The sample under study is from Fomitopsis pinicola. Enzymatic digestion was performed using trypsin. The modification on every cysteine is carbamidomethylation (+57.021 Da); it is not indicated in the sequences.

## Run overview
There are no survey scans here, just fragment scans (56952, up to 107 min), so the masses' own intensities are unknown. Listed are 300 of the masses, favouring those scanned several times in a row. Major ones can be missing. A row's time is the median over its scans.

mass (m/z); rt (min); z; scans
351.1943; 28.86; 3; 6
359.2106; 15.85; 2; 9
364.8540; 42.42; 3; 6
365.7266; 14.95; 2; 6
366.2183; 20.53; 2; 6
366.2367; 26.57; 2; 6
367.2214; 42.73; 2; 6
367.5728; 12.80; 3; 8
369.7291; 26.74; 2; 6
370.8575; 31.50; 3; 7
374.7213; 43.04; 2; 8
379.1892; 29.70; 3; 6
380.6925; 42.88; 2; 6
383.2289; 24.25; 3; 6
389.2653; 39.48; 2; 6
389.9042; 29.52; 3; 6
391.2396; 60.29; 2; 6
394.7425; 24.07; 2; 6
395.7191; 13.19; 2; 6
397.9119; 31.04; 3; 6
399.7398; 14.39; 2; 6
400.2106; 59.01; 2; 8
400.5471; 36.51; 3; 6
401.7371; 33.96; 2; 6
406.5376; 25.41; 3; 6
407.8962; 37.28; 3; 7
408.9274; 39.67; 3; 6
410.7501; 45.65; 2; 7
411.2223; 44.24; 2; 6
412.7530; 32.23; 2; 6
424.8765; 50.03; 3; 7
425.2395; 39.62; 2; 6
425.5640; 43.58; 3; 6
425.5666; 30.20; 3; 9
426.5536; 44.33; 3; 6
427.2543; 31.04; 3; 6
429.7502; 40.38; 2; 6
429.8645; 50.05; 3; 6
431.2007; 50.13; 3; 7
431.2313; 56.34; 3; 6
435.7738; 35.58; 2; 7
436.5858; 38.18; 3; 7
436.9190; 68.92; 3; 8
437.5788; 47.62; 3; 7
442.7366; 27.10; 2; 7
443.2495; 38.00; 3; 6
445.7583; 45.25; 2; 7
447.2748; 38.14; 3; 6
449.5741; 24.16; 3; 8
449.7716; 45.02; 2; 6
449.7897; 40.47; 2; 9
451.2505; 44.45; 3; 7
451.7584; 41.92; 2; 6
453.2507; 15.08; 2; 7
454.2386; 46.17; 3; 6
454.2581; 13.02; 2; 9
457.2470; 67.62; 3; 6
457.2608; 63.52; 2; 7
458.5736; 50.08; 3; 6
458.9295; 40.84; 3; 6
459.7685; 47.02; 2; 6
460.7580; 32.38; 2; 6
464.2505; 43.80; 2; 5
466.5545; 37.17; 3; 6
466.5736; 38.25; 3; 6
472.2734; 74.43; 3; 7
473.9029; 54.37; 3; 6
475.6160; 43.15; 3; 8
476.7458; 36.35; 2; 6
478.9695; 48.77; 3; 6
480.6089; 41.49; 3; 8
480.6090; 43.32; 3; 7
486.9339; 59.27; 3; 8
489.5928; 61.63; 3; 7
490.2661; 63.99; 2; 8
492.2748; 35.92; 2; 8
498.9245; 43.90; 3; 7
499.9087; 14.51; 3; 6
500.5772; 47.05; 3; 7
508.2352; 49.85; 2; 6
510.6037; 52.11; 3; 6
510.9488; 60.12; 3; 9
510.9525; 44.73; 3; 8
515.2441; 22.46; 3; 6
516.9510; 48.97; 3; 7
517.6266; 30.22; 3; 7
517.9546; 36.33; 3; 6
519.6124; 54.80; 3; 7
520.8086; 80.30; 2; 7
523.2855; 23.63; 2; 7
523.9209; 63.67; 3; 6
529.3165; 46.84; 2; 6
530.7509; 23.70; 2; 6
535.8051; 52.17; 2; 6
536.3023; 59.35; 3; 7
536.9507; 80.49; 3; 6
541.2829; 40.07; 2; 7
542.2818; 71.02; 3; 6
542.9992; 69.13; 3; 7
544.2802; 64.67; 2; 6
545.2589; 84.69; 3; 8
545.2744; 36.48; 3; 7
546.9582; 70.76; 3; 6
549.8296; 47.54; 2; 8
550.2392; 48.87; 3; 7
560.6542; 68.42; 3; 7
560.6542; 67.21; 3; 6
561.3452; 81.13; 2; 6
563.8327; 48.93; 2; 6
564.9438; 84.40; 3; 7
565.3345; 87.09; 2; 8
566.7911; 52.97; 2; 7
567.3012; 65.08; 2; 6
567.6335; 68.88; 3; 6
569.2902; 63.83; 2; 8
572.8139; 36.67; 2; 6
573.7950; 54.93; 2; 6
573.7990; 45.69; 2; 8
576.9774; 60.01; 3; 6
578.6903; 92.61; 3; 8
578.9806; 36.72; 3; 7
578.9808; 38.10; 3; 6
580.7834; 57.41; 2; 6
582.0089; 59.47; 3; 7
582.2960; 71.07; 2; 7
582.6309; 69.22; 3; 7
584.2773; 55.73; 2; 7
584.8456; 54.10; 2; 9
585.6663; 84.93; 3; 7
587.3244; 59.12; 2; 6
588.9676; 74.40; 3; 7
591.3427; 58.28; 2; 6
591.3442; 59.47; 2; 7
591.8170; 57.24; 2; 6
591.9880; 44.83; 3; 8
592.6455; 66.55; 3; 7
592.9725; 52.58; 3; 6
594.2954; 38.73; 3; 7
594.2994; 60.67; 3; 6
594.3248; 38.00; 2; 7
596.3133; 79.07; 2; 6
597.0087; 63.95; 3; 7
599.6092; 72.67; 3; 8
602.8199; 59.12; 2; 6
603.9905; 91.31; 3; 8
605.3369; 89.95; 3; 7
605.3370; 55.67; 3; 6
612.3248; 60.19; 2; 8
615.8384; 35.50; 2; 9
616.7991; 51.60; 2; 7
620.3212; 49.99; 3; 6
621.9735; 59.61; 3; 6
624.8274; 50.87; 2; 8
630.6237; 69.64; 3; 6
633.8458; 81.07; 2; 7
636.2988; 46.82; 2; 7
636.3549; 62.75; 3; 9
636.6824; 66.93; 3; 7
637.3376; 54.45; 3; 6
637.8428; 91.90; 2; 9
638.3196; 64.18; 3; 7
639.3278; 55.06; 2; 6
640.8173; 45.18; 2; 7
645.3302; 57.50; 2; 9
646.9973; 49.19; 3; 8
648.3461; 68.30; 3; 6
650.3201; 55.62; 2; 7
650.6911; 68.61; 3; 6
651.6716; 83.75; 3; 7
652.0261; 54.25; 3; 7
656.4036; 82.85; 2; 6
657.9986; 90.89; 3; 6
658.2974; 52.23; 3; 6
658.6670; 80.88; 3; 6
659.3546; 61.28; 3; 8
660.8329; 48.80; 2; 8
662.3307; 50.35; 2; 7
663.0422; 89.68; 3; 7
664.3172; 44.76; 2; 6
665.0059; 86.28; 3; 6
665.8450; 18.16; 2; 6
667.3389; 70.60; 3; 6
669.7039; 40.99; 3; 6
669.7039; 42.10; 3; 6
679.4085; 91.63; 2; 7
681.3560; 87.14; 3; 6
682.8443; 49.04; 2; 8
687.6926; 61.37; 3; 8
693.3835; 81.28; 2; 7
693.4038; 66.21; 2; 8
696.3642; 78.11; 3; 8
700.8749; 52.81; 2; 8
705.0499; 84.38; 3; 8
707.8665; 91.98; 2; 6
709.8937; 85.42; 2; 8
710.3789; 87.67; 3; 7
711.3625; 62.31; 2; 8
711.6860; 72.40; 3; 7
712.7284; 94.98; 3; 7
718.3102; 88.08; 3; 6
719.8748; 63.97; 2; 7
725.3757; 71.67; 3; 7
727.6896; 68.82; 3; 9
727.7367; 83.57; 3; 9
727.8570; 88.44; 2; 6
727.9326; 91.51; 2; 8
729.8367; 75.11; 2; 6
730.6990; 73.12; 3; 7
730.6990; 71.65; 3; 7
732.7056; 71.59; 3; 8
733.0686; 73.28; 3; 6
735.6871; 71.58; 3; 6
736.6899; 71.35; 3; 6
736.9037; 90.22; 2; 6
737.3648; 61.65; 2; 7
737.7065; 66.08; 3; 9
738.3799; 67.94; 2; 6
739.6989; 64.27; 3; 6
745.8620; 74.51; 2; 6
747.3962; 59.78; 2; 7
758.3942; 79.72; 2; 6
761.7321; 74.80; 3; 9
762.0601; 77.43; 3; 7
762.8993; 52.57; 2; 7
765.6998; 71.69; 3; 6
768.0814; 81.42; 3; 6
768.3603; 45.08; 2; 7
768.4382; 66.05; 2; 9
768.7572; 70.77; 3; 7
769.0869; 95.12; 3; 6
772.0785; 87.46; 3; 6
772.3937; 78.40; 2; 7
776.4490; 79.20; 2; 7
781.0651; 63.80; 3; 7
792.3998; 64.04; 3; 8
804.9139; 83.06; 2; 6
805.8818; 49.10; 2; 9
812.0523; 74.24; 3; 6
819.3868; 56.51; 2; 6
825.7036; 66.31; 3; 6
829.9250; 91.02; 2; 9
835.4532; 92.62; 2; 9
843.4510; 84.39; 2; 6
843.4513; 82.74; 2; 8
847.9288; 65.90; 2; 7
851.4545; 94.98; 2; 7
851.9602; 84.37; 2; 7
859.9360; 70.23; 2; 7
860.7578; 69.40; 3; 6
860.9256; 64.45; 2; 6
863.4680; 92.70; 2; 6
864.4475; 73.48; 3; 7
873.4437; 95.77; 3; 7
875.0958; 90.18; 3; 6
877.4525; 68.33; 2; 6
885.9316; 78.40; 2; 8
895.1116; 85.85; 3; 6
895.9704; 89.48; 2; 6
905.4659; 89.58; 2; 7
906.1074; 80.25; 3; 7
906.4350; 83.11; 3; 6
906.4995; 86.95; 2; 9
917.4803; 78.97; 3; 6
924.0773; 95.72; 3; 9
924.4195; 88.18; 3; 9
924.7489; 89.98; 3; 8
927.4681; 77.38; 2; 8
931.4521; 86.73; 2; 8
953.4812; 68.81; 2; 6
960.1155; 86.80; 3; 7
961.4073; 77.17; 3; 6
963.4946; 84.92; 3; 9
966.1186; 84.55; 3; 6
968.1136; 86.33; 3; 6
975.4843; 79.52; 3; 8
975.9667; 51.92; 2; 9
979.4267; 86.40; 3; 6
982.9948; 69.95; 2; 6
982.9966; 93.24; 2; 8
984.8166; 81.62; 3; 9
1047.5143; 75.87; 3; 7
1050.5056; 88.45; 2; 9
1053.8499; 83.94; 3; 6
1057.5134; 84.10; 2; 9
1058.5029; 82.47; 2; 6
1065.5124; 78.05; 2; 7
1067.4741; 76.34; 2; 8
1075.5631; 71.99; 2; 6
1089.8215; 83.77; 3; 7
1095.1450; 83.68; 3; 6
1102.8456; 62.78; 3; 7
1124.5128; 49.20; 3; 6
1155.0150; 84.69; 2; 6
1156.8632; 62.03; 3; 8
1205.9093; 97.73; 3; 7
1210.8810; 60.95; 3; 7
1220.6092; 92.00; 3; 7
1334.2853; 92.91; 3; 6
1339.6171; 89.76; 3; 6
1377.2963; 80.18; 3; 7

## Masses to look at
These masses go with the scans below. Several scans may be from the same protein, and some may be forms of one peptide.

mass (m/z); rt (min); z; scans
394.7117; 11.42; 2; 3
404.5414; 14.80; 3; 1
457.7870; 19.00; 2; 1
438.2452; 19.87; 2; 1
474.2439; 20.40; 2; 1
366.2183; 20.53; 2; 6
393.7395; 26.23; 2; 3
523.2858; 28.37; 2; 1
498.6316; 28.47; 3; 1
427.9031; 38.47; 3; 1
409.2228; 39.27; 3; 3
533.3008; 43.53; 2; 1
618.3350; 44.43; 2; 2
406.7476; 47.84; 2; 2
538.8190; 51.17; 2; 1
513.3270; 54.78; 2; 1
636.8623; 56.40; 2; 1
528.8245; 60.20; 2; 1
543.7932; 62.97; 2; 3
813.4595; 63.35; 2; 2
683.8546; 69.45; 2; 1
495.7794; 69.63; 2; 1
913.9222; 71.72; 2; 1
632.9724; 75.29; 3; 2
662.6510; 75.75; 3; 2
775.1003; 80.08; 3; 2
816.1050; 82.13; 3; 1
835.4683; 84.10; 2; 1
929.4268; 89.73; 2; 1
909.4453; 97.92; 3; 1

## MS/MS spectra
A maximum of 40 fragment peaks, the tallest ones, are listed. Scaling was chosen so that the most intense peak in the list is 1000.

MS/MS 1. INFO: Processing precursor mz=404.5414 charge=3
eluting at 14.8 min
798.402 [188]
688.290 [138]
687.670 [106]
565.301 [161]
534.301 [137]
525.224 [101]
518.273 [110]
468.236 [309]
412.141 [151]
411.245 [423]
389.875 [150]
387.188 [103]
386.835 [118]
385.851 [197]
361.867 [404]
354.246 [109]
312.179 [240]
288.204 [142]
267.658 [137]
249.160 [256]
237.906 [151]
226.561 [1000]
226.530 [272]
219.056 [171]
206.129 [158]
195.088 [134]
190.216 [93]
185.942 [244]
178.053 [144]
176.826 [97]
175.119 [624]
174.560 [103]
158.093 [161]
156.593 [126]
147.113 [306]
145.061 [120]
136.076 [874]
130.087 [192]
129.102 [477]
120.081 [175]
Best hit: YIHGCGIVHR (high)
Assignments: immonium Y = 136.08; y1 = 175.12; y3 = 411.25; y8 2+ = 468.24; a2 = 249.16; y2 = 312.18; y7 = 798.40; y1-NH3 = 158.09; y3 2+ = 206.13; int(HGCG) = 412.14; b6 = 688.29; y2 2+ = 156.59

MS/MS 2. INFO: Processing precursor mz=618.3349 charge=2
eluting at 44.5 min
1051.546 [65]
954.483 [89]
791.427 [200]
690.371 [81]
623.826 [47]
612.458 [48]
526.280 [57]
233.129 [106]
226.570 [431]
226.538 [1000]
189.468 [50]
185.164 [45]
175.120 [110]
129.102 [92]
Best hit: IAPYTTLAETR (high)
Assignments: y7 = 791.43; y1 = 175.12; y8 = 954.48; y6 = 690.37; y9 = 1051.55; y9 2+ = 526.28

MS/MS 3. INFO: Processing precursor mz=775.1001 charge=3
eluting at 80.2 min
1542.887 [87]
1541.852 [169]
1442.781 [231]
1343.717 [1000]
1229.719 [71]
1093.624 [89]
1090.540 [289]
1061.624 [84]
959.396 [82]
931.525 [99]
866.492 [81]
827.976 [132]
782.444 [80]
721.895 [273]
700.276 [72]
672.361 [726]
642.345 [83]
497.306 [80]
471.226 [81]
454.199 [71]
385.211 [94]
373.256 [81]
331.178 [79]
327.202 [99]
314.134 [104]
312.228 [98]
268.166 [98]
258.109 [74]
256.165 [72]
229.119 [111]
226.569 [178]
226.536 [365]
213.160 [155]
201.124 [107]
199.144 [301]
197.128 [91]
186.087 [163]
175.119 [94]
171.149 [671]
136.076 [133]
Best hit: VVGEANVLVVPTDVSKLDDVVR (fairly high)
Assignments: y12 = 1343.72; y12 2+ = 672.36; a2 = 171.15; b2 = 199.14; y13 2+ = 721.90; y13 = 1442.78; y14 = 1541.85; int(AN) = 186.09; int(VL) = 213.16; y15 2+ = 827.98; int(LD) = 229.12; int(LD-CO) = 201.12; int(PTD) = 314.13; y8 = 931.53; int(NVL) = 327.20; int(VLV) = 312.23; b4 = 385.21; y1 = 175.12; int(VP) = 197.13; y3 = 373.26; b8 = 782.44; int(GEA) = 258.11; b3 = 256.17

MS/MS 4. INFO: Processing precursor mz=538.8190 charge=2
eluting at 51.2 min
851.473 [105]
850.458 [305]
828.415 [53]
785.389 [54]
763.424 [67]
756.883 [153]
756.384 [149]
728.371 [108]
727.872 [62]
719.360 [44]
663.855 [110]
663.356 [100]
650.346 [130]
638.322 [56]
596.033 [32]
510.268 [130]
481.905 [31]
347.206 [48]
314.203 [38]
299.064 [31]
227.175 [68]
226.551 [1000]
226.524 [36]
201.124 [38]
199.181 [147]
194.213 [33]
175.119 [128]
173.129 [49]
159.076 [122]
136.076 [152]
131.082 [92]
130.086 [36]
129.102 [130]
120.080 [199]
Best hit: LLSISSTSLR (fairly high)
Assignments: y8 = 850.46; a2 = 199.18; y6 = 650.35; y1 = 175.12; b2 = 227.18; y7 = 763.42; b3 = 314.20
Probably mixed in: TGEGVREVFQYATR (3+, m/z 538.27): b2 = 159.08; y4 = 510.27; y5 = 638.32; y6 = 785.39; b8 = 828.42

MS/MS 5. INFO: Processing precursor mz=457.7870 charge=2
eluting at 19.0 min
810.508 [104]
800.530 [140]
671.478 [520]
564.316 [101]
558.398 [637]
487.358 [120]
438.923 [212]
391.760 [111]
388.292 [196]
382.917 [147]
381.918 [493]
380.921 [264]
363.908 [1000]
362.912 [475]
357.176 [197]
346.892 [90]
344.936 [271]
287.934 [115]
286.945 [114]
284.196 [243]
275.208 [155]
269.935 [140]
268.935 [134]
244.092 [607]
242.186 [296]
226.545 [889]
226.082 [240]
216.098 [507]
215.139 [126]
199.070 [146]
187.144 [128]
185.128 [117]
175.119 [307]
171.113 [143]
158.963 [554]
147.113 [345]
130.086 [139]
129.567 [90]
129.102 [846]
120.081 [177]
Best hit: NEIAVLKK (high)
Assignments: y1-H2O = 129.10; y5 = 558.40; b2 = 244.09; y6 = 671.48; a2 = 216.10; y1 = 147.11; int(IAV) = 284.20; b2-H2O = 226.08; b3 = 357.18; y3 = 388.29; y2 = 275.21; y7 = 800.53; y1-NH3 = 130.09; y4 = 487.36; y7-H2O 2+ = 391.76

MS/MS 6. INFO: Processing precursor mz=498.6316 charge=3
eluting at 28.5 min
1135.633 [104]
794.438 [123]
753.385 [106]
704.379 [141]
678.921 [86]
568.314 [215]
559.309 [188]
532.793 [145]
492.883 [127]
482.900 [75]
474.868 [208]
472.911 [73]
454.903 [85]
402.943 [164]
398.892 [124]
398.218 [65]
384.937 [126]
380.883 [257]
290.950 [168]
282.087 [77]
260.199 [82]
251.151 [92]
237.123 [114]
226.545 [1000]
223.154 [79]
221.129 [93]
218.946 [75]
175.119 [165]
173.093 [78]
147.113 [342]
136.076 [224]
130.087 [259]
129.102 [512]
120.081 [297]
Best hit: HLVIRGETASAVLK (fairly high)
Assignments: y1-H2O = 129.10; y1 = 147.11; y1-NH3 = 130.09; b11 2+ = 568.31; b11-H2O 2+ = 559.31; b10 2+ = 532.79; b11 = 1135.63; b2 = 251.15; y13 2+ = 678.92; y2 = 260.20; a2 = 223.15

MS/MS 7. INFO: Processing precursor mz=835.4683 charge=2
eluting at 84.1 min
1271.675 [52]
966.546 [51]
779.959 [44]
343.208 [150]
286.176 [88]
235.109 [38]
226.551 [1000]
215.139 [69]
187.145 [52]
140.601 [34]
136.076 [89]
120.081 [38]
Best hit: TLALAYAANLPLDPAR (fairly high)
Assignments: y3 = 343.21; immonium Y = 136.08; b3 = 286.18; b2 = 215.14; y12 = 1271.68; a2 = 187.15; y9 = 966.55

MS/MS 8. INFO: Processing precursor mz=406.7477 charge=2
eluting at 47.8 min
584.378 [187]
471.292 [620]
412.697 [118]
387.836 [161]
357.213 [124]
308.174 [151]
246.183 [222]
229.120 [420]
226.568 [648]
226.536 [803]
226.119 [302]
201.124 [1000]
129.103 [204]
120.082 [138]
Best hit: DLLPQVK (high)
Assignments: a2 = 201.12; y4 = 471.29; b2 = 229.12; int(PQ) = 226.12; y2 = 246.18; y1-H2O = 129.10; y5 = 584.38; y3-NH3 = 357.21

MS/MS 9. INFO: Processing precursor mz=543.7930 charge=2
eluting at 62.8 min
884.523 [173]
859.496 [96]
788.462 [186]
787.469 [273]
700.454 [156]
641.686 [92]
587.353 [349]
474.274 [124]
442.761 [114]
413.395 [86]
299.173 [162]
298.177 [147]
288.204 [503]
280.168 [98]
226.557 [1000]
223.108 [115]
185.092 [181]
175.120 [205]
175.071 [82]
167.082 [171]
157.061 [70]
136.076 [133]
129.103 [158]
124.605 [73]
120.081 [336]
Best hit: SDPSILADLR (high)
Assignments: y2 = 288.20; y5 = 587.35; y7 = 787.47; y1 = 175.12; y8 = 884.52; int(PSI) = 298.18; y4 = 474.27; y8 2+ = 442.76; int(PSI-H2O) = 280.17; a2 = 175.07

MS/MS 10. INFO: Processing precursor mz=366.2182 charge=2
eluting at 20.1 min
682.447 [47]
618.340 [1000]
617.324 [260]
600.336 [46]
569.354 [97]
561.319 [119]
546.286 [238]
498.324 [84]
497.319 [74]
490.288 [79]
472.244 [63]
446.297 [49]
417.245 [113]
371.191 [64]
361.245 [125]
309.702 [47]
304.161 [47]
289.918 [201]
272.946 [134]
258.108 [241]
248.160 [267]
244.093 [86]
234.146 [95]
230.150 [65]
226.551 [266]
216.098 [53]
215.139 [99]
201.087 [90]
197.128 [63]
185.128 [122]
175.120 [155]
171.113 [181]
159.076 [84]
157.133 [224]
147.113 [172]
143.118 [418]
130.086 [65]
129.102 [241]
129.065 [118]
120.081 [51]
Best hit: LGAELTK (medium) / LGAEITK (very low)
These differ only by I and L, which have the same mass.
Assignments under the best match: y6 = 618.34; a2 = 143.12; y2 = 248.16; y1-H2O = 129.10; int(GAE) = 258.11; b2 = 171.11; y1 = 147.11; y3 = 361.25; y5 = 561.32; int(GA) = 129.07; int(LT) = 215.14; int(AE) = 201.09; y4 = 490.29; y1-NH3 = 130.09; y2-H2O = 230.15; b4 = 371.19; int(LT-H2O) = 197.13; y6-H2O = 600.34

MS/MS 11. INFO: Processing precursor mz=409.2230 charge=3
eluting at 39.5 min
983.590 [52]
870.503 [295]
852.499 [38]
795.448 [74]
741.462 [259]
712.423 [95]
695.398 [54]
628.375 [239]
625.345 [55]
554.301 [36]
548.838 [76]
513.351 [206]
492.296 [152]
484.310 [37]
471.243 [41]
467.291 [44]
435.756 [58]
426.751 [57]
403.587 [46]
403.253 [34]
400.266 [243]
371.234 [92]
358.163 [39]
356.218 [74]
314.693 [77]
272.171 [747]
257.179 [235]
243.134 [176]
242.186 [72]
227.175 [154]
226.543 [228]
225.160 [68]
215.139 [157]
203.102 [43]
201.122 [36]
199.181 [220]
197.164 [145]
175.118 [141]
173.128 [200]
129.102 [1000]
Best hit: SLTEGLAHELR (fairly high)
Assignments: a2 = 173.13; y1 = 175.12; y7 = 795.45; y5 = 625.35; y4 = 554.30; b2 = 201.12
Probably mixed in: KLLELDLKPR (3+, m/z 408.93): b2 = 242.19; y2 = 272.17; y3 = 400.27; b4 = 484.31; y4 = 513.35; y5 = 628.38; b6 = 712.42; y6 = 741.46; y7 = 870.50; y8 = 983.59

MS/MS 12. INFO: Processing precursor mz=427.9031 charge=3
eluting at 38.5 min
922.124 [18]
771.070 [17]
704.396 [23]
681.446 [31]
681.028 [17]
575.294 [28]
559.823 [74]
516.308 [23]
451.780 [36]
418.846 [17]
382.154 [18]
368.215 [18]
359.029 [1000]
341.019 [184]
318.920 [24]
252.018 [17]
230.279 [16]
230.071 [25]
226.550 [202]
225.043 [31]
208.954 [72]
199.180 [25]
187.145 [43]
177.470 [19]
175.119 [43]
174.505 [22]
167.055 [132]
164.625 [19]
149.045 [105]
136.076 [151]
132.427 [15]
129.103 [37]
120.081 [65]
Best hit: YSETRPLFIR (medium)
Assignments: immonium Y = 136.08; y9 2+ = 559.82; immonium F = 120.08; y1 = 175.12; y7 2+ = 451.78; y8 2+ = 516.31

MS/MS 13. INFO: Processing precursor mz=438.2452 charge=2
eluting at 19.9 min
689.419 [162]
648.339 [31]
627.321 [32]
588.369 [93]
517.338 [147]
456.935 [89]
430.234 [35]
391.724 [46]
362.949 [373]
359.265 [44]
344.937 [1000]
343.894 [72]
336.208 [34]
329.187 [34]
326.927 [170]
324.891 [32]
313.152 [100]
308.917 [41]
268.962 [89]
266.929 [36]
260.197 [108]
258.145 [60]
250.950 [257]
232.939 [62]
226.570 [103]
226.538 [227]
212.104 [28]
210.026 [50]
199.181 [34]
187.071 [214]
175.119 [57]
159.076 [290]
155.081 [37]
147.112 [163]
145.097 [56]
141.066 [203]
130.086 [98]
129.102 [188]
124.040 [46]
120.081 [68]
Best hit: GETASAVLK (high)
Assignments: a2 = 159.08; b2 = 187.07; y1-H2O = 129.10; y1 = 147.11; y7 = 689.42; y5 = 517.34; y2 = 260.20; y1-NH3 = 130.09; y6 = 588.37; int(SAV) = 258.15; y3 = 359.27; y7-H2O 2+ = 336.21

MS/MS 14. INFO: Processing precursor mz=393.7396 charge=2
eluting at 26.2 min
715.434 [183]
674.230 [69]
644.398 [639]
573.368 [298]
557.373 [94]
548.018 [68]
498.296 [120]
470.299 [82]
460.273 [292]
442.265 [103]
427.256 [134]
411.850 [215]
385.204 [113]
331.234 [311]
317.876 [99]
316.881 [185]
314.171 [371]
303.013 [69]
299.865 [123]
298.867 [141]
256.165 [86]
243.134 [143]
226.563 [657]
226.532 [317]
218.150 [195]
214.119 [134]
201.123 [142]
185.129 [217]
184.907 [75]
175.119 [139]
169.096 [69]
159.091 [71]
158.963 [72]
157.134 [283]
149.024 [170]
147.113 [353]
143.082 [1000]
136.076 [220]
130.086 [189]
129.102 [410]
Best hit: AAALELAK (high)
Assignments: b2 = 143.08; y6 = 644.40; y1-H2O = 129.10; int(ALE) = 314.17; y1 = 147.11; y3 = 331.23; y4 = 460.27; int(AL-CO) = 157.13; int(AL) = 185.13; y2 = 218.15; y1-NH3 = 130.09; y7 = 715.43; int(LE) = 243.13; y2-NH3 = 201.12; b3 = 214.12; int(ALEL) = 427.26; y4-H2O = 442.27; int(AAL) = 256.17

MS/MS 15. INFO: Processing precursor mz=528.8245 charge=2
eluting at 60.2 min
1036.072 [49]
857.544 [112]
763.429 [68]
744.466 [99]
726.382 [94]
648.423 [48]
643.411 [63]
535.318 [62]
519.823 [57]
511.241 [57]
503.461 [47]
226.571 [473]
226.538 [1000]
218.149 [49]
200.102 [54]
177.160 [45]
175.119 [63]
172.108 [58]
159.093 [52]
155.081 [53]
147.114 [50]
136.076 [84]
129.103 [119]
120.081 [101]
Best hit: QALTLIIER (high)
Assignments: y7 = 857.54; y6 = 744.47; y5 = 643.41; y1 = 175.12; a2 = 172.11; prec-H2O 2+ = 519.82; b2 = 200.10

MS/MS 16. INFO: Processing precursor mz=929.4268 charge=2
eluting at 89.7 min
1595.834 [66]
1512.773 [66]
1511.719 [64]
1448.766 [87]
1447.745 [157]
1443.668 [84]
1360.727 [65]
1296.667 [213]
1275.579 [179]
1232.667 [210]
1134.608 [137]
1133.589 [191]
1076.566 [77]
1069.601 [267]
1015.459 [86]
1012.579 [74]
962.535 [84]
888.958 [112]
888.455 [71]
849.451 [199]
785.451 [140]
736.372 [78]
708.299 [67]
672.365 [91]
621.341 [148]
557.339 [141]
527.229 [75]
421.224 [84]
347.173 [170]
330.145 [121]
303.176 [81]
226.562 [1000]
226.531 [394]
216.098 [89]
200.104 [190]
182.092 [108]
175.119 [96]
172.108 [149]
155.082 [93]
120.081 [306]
Best hit: EGIDPAPYYWFTDQR (fairly high)
Assignments: immonium F = 120.08; y9 = 1275.58; y1 = 175.12; y7 = 1015.46; y11 = 1443.67; y2 = 303.18
Probably mixed in: QAFSQYGNILDSIVM[Oxidation]R (2+, m/z 929.46): b2 = 200.10; b3 = 347.17; y3 = 421.22; y5 = 621.34; y7 = 849.45; y8 = 962.54; y10 = 1133.59; y11 = 1296.67

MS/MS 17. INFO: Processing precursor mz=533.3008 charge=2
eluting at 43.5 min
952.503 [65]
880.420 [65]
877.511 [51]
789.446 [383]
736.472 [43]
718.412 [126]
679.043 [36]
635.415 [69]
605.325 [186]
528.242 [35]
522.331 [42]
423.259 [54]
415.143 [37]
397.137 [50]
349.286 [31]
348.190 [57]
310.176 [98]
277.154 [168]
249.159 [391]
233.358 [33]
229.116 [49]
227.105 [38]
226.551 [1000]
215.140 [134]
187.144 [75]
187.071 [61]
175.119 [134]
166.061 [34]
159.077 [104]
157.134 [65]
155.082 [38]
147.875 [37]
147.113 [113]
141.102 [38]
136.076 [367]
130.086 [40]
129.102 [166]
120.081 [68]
Best hit: LYAITTVER (high)
Assignments: a2 = 249.16; y7 = 789.45; immonium Y = 136.08; y5 = 605.33; b2 = 277.15; y1 = 175.12; int(IT) = 215.14; y6 = 718.41; int(IT-CO) = 187.14; y8 = 952.50; b3 = 348.19; int(VE) = 229.12

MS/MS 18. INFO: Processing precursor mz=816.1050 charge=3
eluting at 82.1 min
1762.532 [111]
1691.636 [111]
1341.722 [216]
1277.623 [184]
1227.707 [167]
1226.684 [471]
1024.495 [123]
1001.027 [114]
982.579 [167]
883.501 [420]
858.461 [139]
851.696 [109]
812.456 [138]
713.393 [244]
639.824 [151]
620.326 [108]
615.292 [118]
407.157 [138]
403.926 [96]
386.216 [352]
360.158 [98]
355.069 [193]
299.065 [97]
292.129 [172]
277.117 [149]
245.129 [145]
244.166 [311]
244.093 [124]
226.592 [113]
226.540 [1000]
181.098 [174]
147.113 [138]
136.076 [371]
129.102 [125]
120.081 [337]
Best hit: FEQGSPHLQPVGLVVDVSDVVPK (fairly high)
Assignments: y12 = 1226.68; immonium F = 120.08; y2 = 244.17; b12 = 1277.62; b2 = 277.12; y8 = 858.46; y1 = 147.11; y1-H2O = 129.10; b9 = 1024.50
Probably mixed in: YQDPFVAVVIDPNR (2+, m/z 816.92): b2 = 292.13; y3 = 386.22; b3 = 407.16; y6 = 713.39; y8 = 883.50; y12 = 1341.72

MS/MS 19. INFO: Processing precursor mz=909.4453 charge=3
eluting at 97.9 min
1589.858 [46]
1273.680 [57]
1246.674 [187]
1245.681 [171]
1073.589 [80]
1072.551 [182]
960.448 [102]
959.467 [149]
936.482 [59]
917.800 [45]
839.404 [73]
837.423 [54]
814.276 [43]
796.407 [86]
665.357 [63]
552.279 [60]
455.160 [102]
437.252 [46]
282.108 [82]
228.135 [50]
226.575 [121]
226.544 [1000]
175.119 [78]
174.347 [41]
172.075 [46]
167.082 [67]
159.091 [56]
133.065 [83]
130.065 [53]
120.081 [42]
Best hit: NGNEKPAGAWTAQETVLYMLDYVR (fairly high)
Assignments: y8 = 1072.55; y7 = 959.47; y6 = 796.41; y1 = 175.12; b9 = 839.40; y5 = 665.36; y4 = 552.28; immonium W = 159.09; y3 = 437.25

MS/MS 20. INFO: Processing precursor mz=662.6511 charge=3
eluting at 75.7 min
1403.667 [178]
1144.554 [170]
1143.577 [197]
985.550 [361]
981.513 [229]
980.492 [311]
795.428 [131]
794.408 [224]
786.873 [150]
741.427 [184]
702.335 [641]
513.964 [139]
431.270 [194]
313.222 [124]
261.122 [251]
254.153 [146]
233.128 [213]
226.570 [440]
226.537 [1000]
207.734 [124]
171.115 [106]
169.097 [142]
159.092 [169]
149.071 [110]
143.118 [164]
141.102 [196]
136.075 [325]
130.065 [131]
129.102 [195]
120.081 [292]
Best hit: EGIDPAPYYWFTDQRK (fairly high)
Assignments: y10 2+ = 702.34; immonium Y = 136.08; y7 = 980.49; immonium F = 120.08; y6 = 794.41; y1-H2O = 129.10; y3 = 431.27; y10 = 1403.67; immonium W = 159.09

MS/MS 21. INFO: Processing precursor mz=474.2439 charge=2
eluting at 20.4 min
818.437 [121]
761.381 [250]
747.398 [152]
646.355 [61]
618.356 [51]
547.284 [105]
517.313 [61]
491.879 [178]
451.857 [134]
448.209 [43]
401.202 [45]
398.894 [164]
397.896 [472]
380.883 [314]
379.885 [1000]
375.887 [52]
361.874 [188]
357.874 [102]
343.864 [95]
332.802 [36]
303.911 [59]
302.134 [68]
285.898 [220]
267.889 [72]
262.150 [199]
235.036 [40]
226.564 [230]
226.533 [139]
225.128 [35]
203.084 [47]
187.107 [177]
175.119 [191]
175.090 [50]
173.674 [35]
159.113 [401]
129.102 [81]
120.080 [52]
Best hit: SVDVVADSR (high)
Assignments: a2 = 159.11; y7 = 761.38; y2 = 262.15; y1 = 175.12; b2 = 187.11; y5 = 547.28; b3 = 302.13; y6 = 646.36; b4 = 401.20; y4 = 448.21

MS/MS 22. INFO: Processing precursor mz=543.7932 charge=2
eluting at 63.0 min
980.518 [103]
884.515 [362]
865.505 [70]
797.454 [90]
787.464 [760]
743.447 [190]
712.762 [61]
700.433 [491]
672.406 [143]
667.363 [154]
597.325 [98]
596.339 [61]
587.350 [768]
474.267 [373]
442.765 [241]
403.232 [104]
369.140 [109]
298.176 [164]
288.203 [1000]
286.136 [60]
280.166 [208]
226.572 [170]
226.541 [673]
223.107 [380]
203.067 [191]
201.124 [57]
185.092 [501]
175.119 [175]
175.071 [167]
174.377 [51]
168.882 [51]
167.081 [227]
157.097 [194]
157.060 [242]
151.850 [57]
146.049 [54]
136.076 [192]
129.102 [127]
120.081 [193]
The same precursor as scan 9 and at about the same time. Shared peaks include scan 9's y1, y2, y4, y5, y7, y8 and y8 2+.
Best hit: SDPSILADLR (high)
Assignments: y2 = 288.20; y5 = 587.35; y7 = 787.46; int(PS) = 185.09; y6 = 700.43; y4 = 474.27; y8 = 884.52; y8 2+ = 442.77; int(PS-H2O) = 167.08; int(PSI-H2O) = 280.17; int(PS-CO) = 157.10; b2 = 203.07; y1 = 175.12; a2 = 175.07; int(PSI) = 298.18; b4-H2O = 369.14; y3 = 403.23; int(PSILAD) = 597.33; int(SI) = 201.12

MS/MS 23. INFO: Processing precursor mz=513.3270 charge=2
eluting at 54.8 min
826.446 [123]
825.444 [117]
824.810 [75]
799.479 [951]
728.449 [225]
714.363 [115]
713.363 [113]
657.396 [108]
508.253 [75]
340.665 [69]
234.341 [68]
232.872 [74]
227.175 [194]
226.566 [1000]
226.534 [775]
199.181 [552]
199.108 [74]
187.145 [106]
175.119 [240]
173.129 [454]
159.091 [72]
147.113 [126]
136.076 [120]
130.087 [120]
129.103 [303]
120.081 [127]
Best hit: LIAANLALAR (fairly high)
Assignments: y8 = 799.48; a2 = 199.18; y1 = 175.12; y7 = 728.45; b2 = 227.18; y6 = 657.40

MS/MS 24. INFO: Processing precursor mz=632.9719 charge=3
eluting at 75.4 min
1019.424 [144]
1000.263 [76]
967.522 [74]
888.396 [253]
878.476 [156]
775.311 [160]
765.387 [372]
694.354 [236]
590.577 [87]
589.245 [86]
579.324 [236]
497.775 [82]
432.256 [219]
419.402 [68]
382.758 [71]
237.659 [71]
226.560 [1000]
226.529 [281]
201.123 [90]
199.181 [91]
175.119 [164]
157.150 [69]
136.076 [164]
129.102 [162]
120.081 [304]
Best hit: TKDEDADIMIADFGLSR (high)
Assignments: y7 = 765.39; immonium F = 120.08; b8 = 888.40; y6 = 694.35; y5 = 579.32; y4 = 432.26; y1 = 175.12; b7 = 775.31; y8 = 878.48; b9 = 1019.42; int(LS) = 201.12; b5 = 589.25

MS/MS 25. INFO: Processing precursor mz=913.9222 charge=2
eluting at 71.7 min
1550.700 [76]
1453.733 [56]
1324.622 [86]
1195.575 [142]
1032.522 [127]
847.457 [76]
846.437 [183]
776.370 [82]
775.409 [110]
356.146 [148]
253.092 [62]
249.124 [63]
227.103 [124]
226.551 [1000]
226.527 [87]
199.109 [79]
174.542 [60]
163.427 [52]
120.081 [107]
Best hit: FEPEEYWANVSQTAR (fairly high)
Assignments: y8 = 846.44; int(EPE) = 356.15; y10 = 1195.58; y9 = 1032.52; y7 = 775.41; immonium F = 120.08; y11 = 1324.62; y13 = 1550.70; a2 = 249.12

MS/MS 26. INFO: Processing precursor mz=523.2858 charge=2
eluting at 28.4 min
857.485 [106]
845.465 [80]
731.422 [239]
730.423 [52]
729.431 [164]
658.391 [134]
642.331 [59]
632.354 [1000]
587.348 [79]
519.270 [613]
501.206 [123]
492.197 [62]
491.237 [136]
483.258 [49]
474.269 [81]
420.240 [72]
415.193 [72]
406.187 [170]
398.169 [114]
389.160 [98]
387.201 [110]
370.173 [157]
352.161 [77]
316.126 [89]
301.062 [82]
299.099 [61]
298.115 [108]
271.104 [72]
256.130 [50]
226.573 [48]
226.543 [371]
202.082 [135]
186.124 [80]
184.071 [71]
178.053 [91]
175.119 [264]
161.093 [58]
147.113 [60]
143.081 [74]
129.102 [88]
Best hit: STQAALLADR (high)
Assignments: y1 = 175.12; y7 = 729.43; b4-H2O = 370.17; y6 = 658.39; y8 = 857.49; y4 = 474.27; y5 = 587.35; y8-H2O 2+ = 420.24; a2 = 161.09
Probably mixed in: GGSNVILCAR (2+, m/z 523.77): b3 = 202.08; b4 = 316.13; y3 = 406.19; b5 = 415.19; y4 = 519.27; y5 = 632.35; y6 = 731.42; y7 = 845.47

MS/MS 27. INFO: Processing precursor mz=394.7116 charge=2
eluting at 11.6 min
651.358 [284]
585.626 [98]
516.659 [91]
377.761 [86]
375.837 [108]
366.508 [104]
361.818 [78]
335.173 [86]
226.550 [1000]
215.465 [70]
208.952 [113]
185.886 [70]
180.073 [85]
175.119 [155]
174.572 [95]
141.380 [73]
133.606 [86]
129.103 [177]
Best hit: KAGWNGR (low)
Assignments: y1 = 175.12

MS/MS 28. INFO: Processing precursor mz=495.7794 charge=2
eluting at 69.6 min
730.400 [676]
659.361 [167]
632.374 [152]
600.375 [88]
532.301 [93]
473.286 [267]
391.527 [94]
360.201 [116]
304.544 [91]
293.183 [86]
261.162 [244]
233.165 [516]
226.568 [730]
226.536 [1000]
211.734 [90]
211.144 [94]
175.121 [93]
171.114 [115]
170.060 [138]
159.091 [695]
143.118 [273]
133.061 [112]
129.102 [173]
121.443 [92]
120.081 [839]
Best hit: FLAWLANR (high)
Assignments: immonium F = 120.08; immonium W = 159.09; y6 = 730.40; a2 = 233.17; y4 = 473.29; b2 = 261.16; y5 = 659.36; y3 = 360.20; y1 = 175.12

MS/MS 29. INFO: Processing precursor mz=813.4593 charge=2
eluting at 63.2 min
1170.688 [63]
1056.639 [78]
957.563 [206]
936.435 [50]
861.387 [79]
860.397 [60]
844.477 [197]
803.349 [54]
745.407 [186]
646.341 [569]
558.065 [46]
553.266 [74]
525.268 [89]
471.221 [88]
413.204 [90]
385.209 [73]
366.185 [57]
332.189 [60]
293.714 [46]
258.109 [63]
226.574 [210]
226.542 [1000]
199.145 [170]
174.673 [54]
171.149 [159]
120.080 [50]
Compared with scan 3, the neutral mass is about 697.37 Da lighter. Recurring here: that scan's b2 and b4. Moved by the same mass: scan 3's y12 to 646.34 (y6 here), y13 to 745.41 (y7 here), y14 to 844.48 (y8 here).
Best hit: VVGEANVLVVPTDVSK (high)
Assignments: y6 = 646.34; y9 = 957.56; y8 = 844.48; y7 = 745.41; b2 = 199.15; a2 = 171.15; int(VPTD) = 413.20; y10 = 1056.64; b6-NH3 = 553.27; b4 = 385.21; int(GEA) = 258.11; y11 = 1170.69

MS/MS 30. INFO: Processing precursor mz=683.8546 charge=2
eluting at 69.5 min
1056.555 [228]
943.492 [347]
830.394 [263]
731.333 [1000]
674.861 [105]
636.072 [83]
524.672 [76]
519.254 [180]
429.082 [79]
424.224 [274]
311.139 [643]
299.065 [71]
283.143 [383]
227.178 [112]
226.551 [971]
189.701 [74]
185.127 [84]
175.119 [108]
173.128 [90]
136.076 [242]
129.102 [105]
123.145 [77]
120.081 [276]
Best hit: FYILVPDNETR (high)
Assignments: y6 = 731.33; b2 = 311.14; a2 = 283.14; y8 = 943.49; immonium F = 120.08; b3 = 424.22; y7 = 830.39; immonium Y = 136.08; y9 = 1056.56; y4 = 519.25; int(IL) = 227.18; y1 = 175.12

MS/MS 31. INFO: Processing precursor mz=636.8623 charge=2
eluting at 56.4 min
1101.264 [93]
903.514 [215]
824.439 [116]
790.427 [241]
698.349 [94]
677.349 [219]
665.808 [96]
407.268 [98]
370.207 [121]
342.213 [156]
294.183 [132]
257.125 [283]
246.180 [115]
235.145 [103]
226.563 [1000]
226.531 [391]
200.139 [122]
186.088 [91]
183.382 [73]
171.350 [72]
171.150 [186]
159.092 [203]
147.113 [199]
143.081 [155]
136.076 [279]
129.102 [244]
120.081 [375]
Best hit: AANILLSATGDVK (high)
Assignments: b3 = 257.13; y1-H2O = 129.10; y8 = 790.43; y7 = 677.35; y9 = 903.51; y1 = 147.11; a4 = 342.21; b2 = 143.08; b4 = 370.21; y2 = 246.18

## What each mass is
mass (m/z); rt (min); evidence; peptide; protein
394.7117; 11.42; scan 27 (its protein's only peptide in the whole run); KAGWNGR (only a guess); Alport syndrome (A0A165S6S5), if the peptide is right (rests on one peptide)
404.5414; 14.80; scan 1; YIHGCGIVHR; Protein kinase domain-containing protein (S8EIX3)
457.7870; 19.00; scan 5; NEIAVLKK; Protein kinase domain-containing protein (S8EIX3)
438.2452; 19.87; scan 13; GETASAVLK; asparagine--tRNA ligase (S8EBY0)
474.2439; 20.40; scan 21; SVDVVADSR; Calcium-transporting ATPase (S8F232)
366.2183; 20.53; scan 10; LGAELTK (I or L uncertain); NAD-binding protein (S8E5A6)
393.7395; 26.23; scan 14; AAALELAK; NAD-binding protein (S8E5A6)
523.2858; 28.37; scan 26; STQAALLADR; Thymidylate kinase (S8EDI9)
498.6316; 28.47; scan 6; HLVIRGETASAVLK; asparagine--tRNA ligase (S8EBY0)
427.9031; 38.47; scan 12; YSETRPLFIR (uncertain); Vacuolar protein sorting-associated protein 41 (S8FHJ5), if the peptide is right
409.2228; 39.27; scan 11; SLTEGLAHELR; NAD-binding protein (S8E5A6)
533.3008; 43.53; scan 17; LYAITTVER; CRAL-TRIO domain-containing protein (S8DQQ0)
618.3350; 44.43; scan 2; IAPYTTLAETR; EthD domain-containing protein (S8FTN3)
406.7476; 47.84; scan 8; DLLPQVK; Protein kinase domain-containing protein (S8EIX3)
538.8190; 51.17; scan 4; LLSISSTSLR; Calcium-transporting ATPase (S8F232)
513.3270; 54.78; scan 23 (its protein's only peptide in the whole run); LIAANLALAR; PCI domain-containing protein (A0A165MQH5) (rests on one peptide)
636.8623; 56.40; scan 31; AANILLSATGDVK; non-specific serine/threonine protein kinase (S8FQ35)
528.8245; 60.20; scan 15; QALTLIIER; Vacuolar protein sorting-associated protein 41 (S8FHJ5)
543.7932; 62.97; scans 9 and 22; SDPSILADLR; asparagine--tRNA ligase (S8EBY0)
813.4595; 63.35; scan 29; VVGEANVLVVPTDVSK; NAD-binding protein (S8E5A6)
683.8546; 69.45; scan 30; FYILVPDNETR; NAD-binding protein (S8E5A6)
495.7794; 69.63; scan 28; FLAWLANR; asparagine--tRNA ligase (S8EBY0)
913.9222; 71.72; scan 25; FEPEEYWANVSQTAR; Protein kinase domain-containing protein (S8EIX3)
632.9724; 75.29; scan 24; TKDEDADIMIADFGLSR; Protein kinase domain-containing protein (S8EIX3)
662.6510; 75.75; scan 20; EGIDPAPYYWFTDQRK; asparagine--tRNA ligase (S8EBY0)
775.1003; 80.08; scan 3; VVGEANVLVVPTDVSKLDDVVR; NAD-binding protein (S8E5A6)
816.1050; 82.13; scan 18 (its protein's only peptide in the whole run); FEQGSPHLQPVGLVVDVSDVVPK; Uncharacterized protein (S8FED1) (rests on one peptide)
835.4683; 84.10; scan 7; TLALAYAANLPLDPAR; Calcium-transporting ATPase (S8F232)
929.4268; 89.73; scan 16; EGIDPAPYYWFTDQR; asparagine--tRNA ligase (S8EBY0)
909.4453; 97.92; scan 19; NGNEKPAGAWTAQETVLYMLDYVR; NAD-binding protein (S8E5A6)

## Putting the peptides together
- Scans 1, 5, 8, 24 and 25: 5 peptides of Protein kinase domain-containing protein (FOMPIDRAFT_1022546, S8EIX3, Fomitopsis schrenkii). These scans cover residues 156-163, 224-233, 244-260, 329-343 and 389-395 of its 481 residues.
- Scans 3, 10, 11, 14, 19, 29 and 30: 7 peptides of NAD-binding protein (FOMPIDRAFT_161313, S8E5A6, Fomitopsis schrenkii). These scans cover residues 56-63, 81-109, 201-211, 238-261 and 265-275 of its 320 residues.
- Scans 4, 7 and 21: 3 peptides of Calcium-transporting ATPase (FOMPIDRAFT_102065, S8F232, Fomitopsis schrenkii). These scans cover residues 165-174, 190-198 and 555-570 of its 993 residues.
- Scans 6, 9, 13, 16, 20, 22 and 28: 6 peptides of asparagine--tRNA ligase (FOMPIDRAFT_1022841, S8EBY0, Fomitopsis schrenkii). These scans cover residues 227-250, 517-532 and 548-555 of its 573 residues.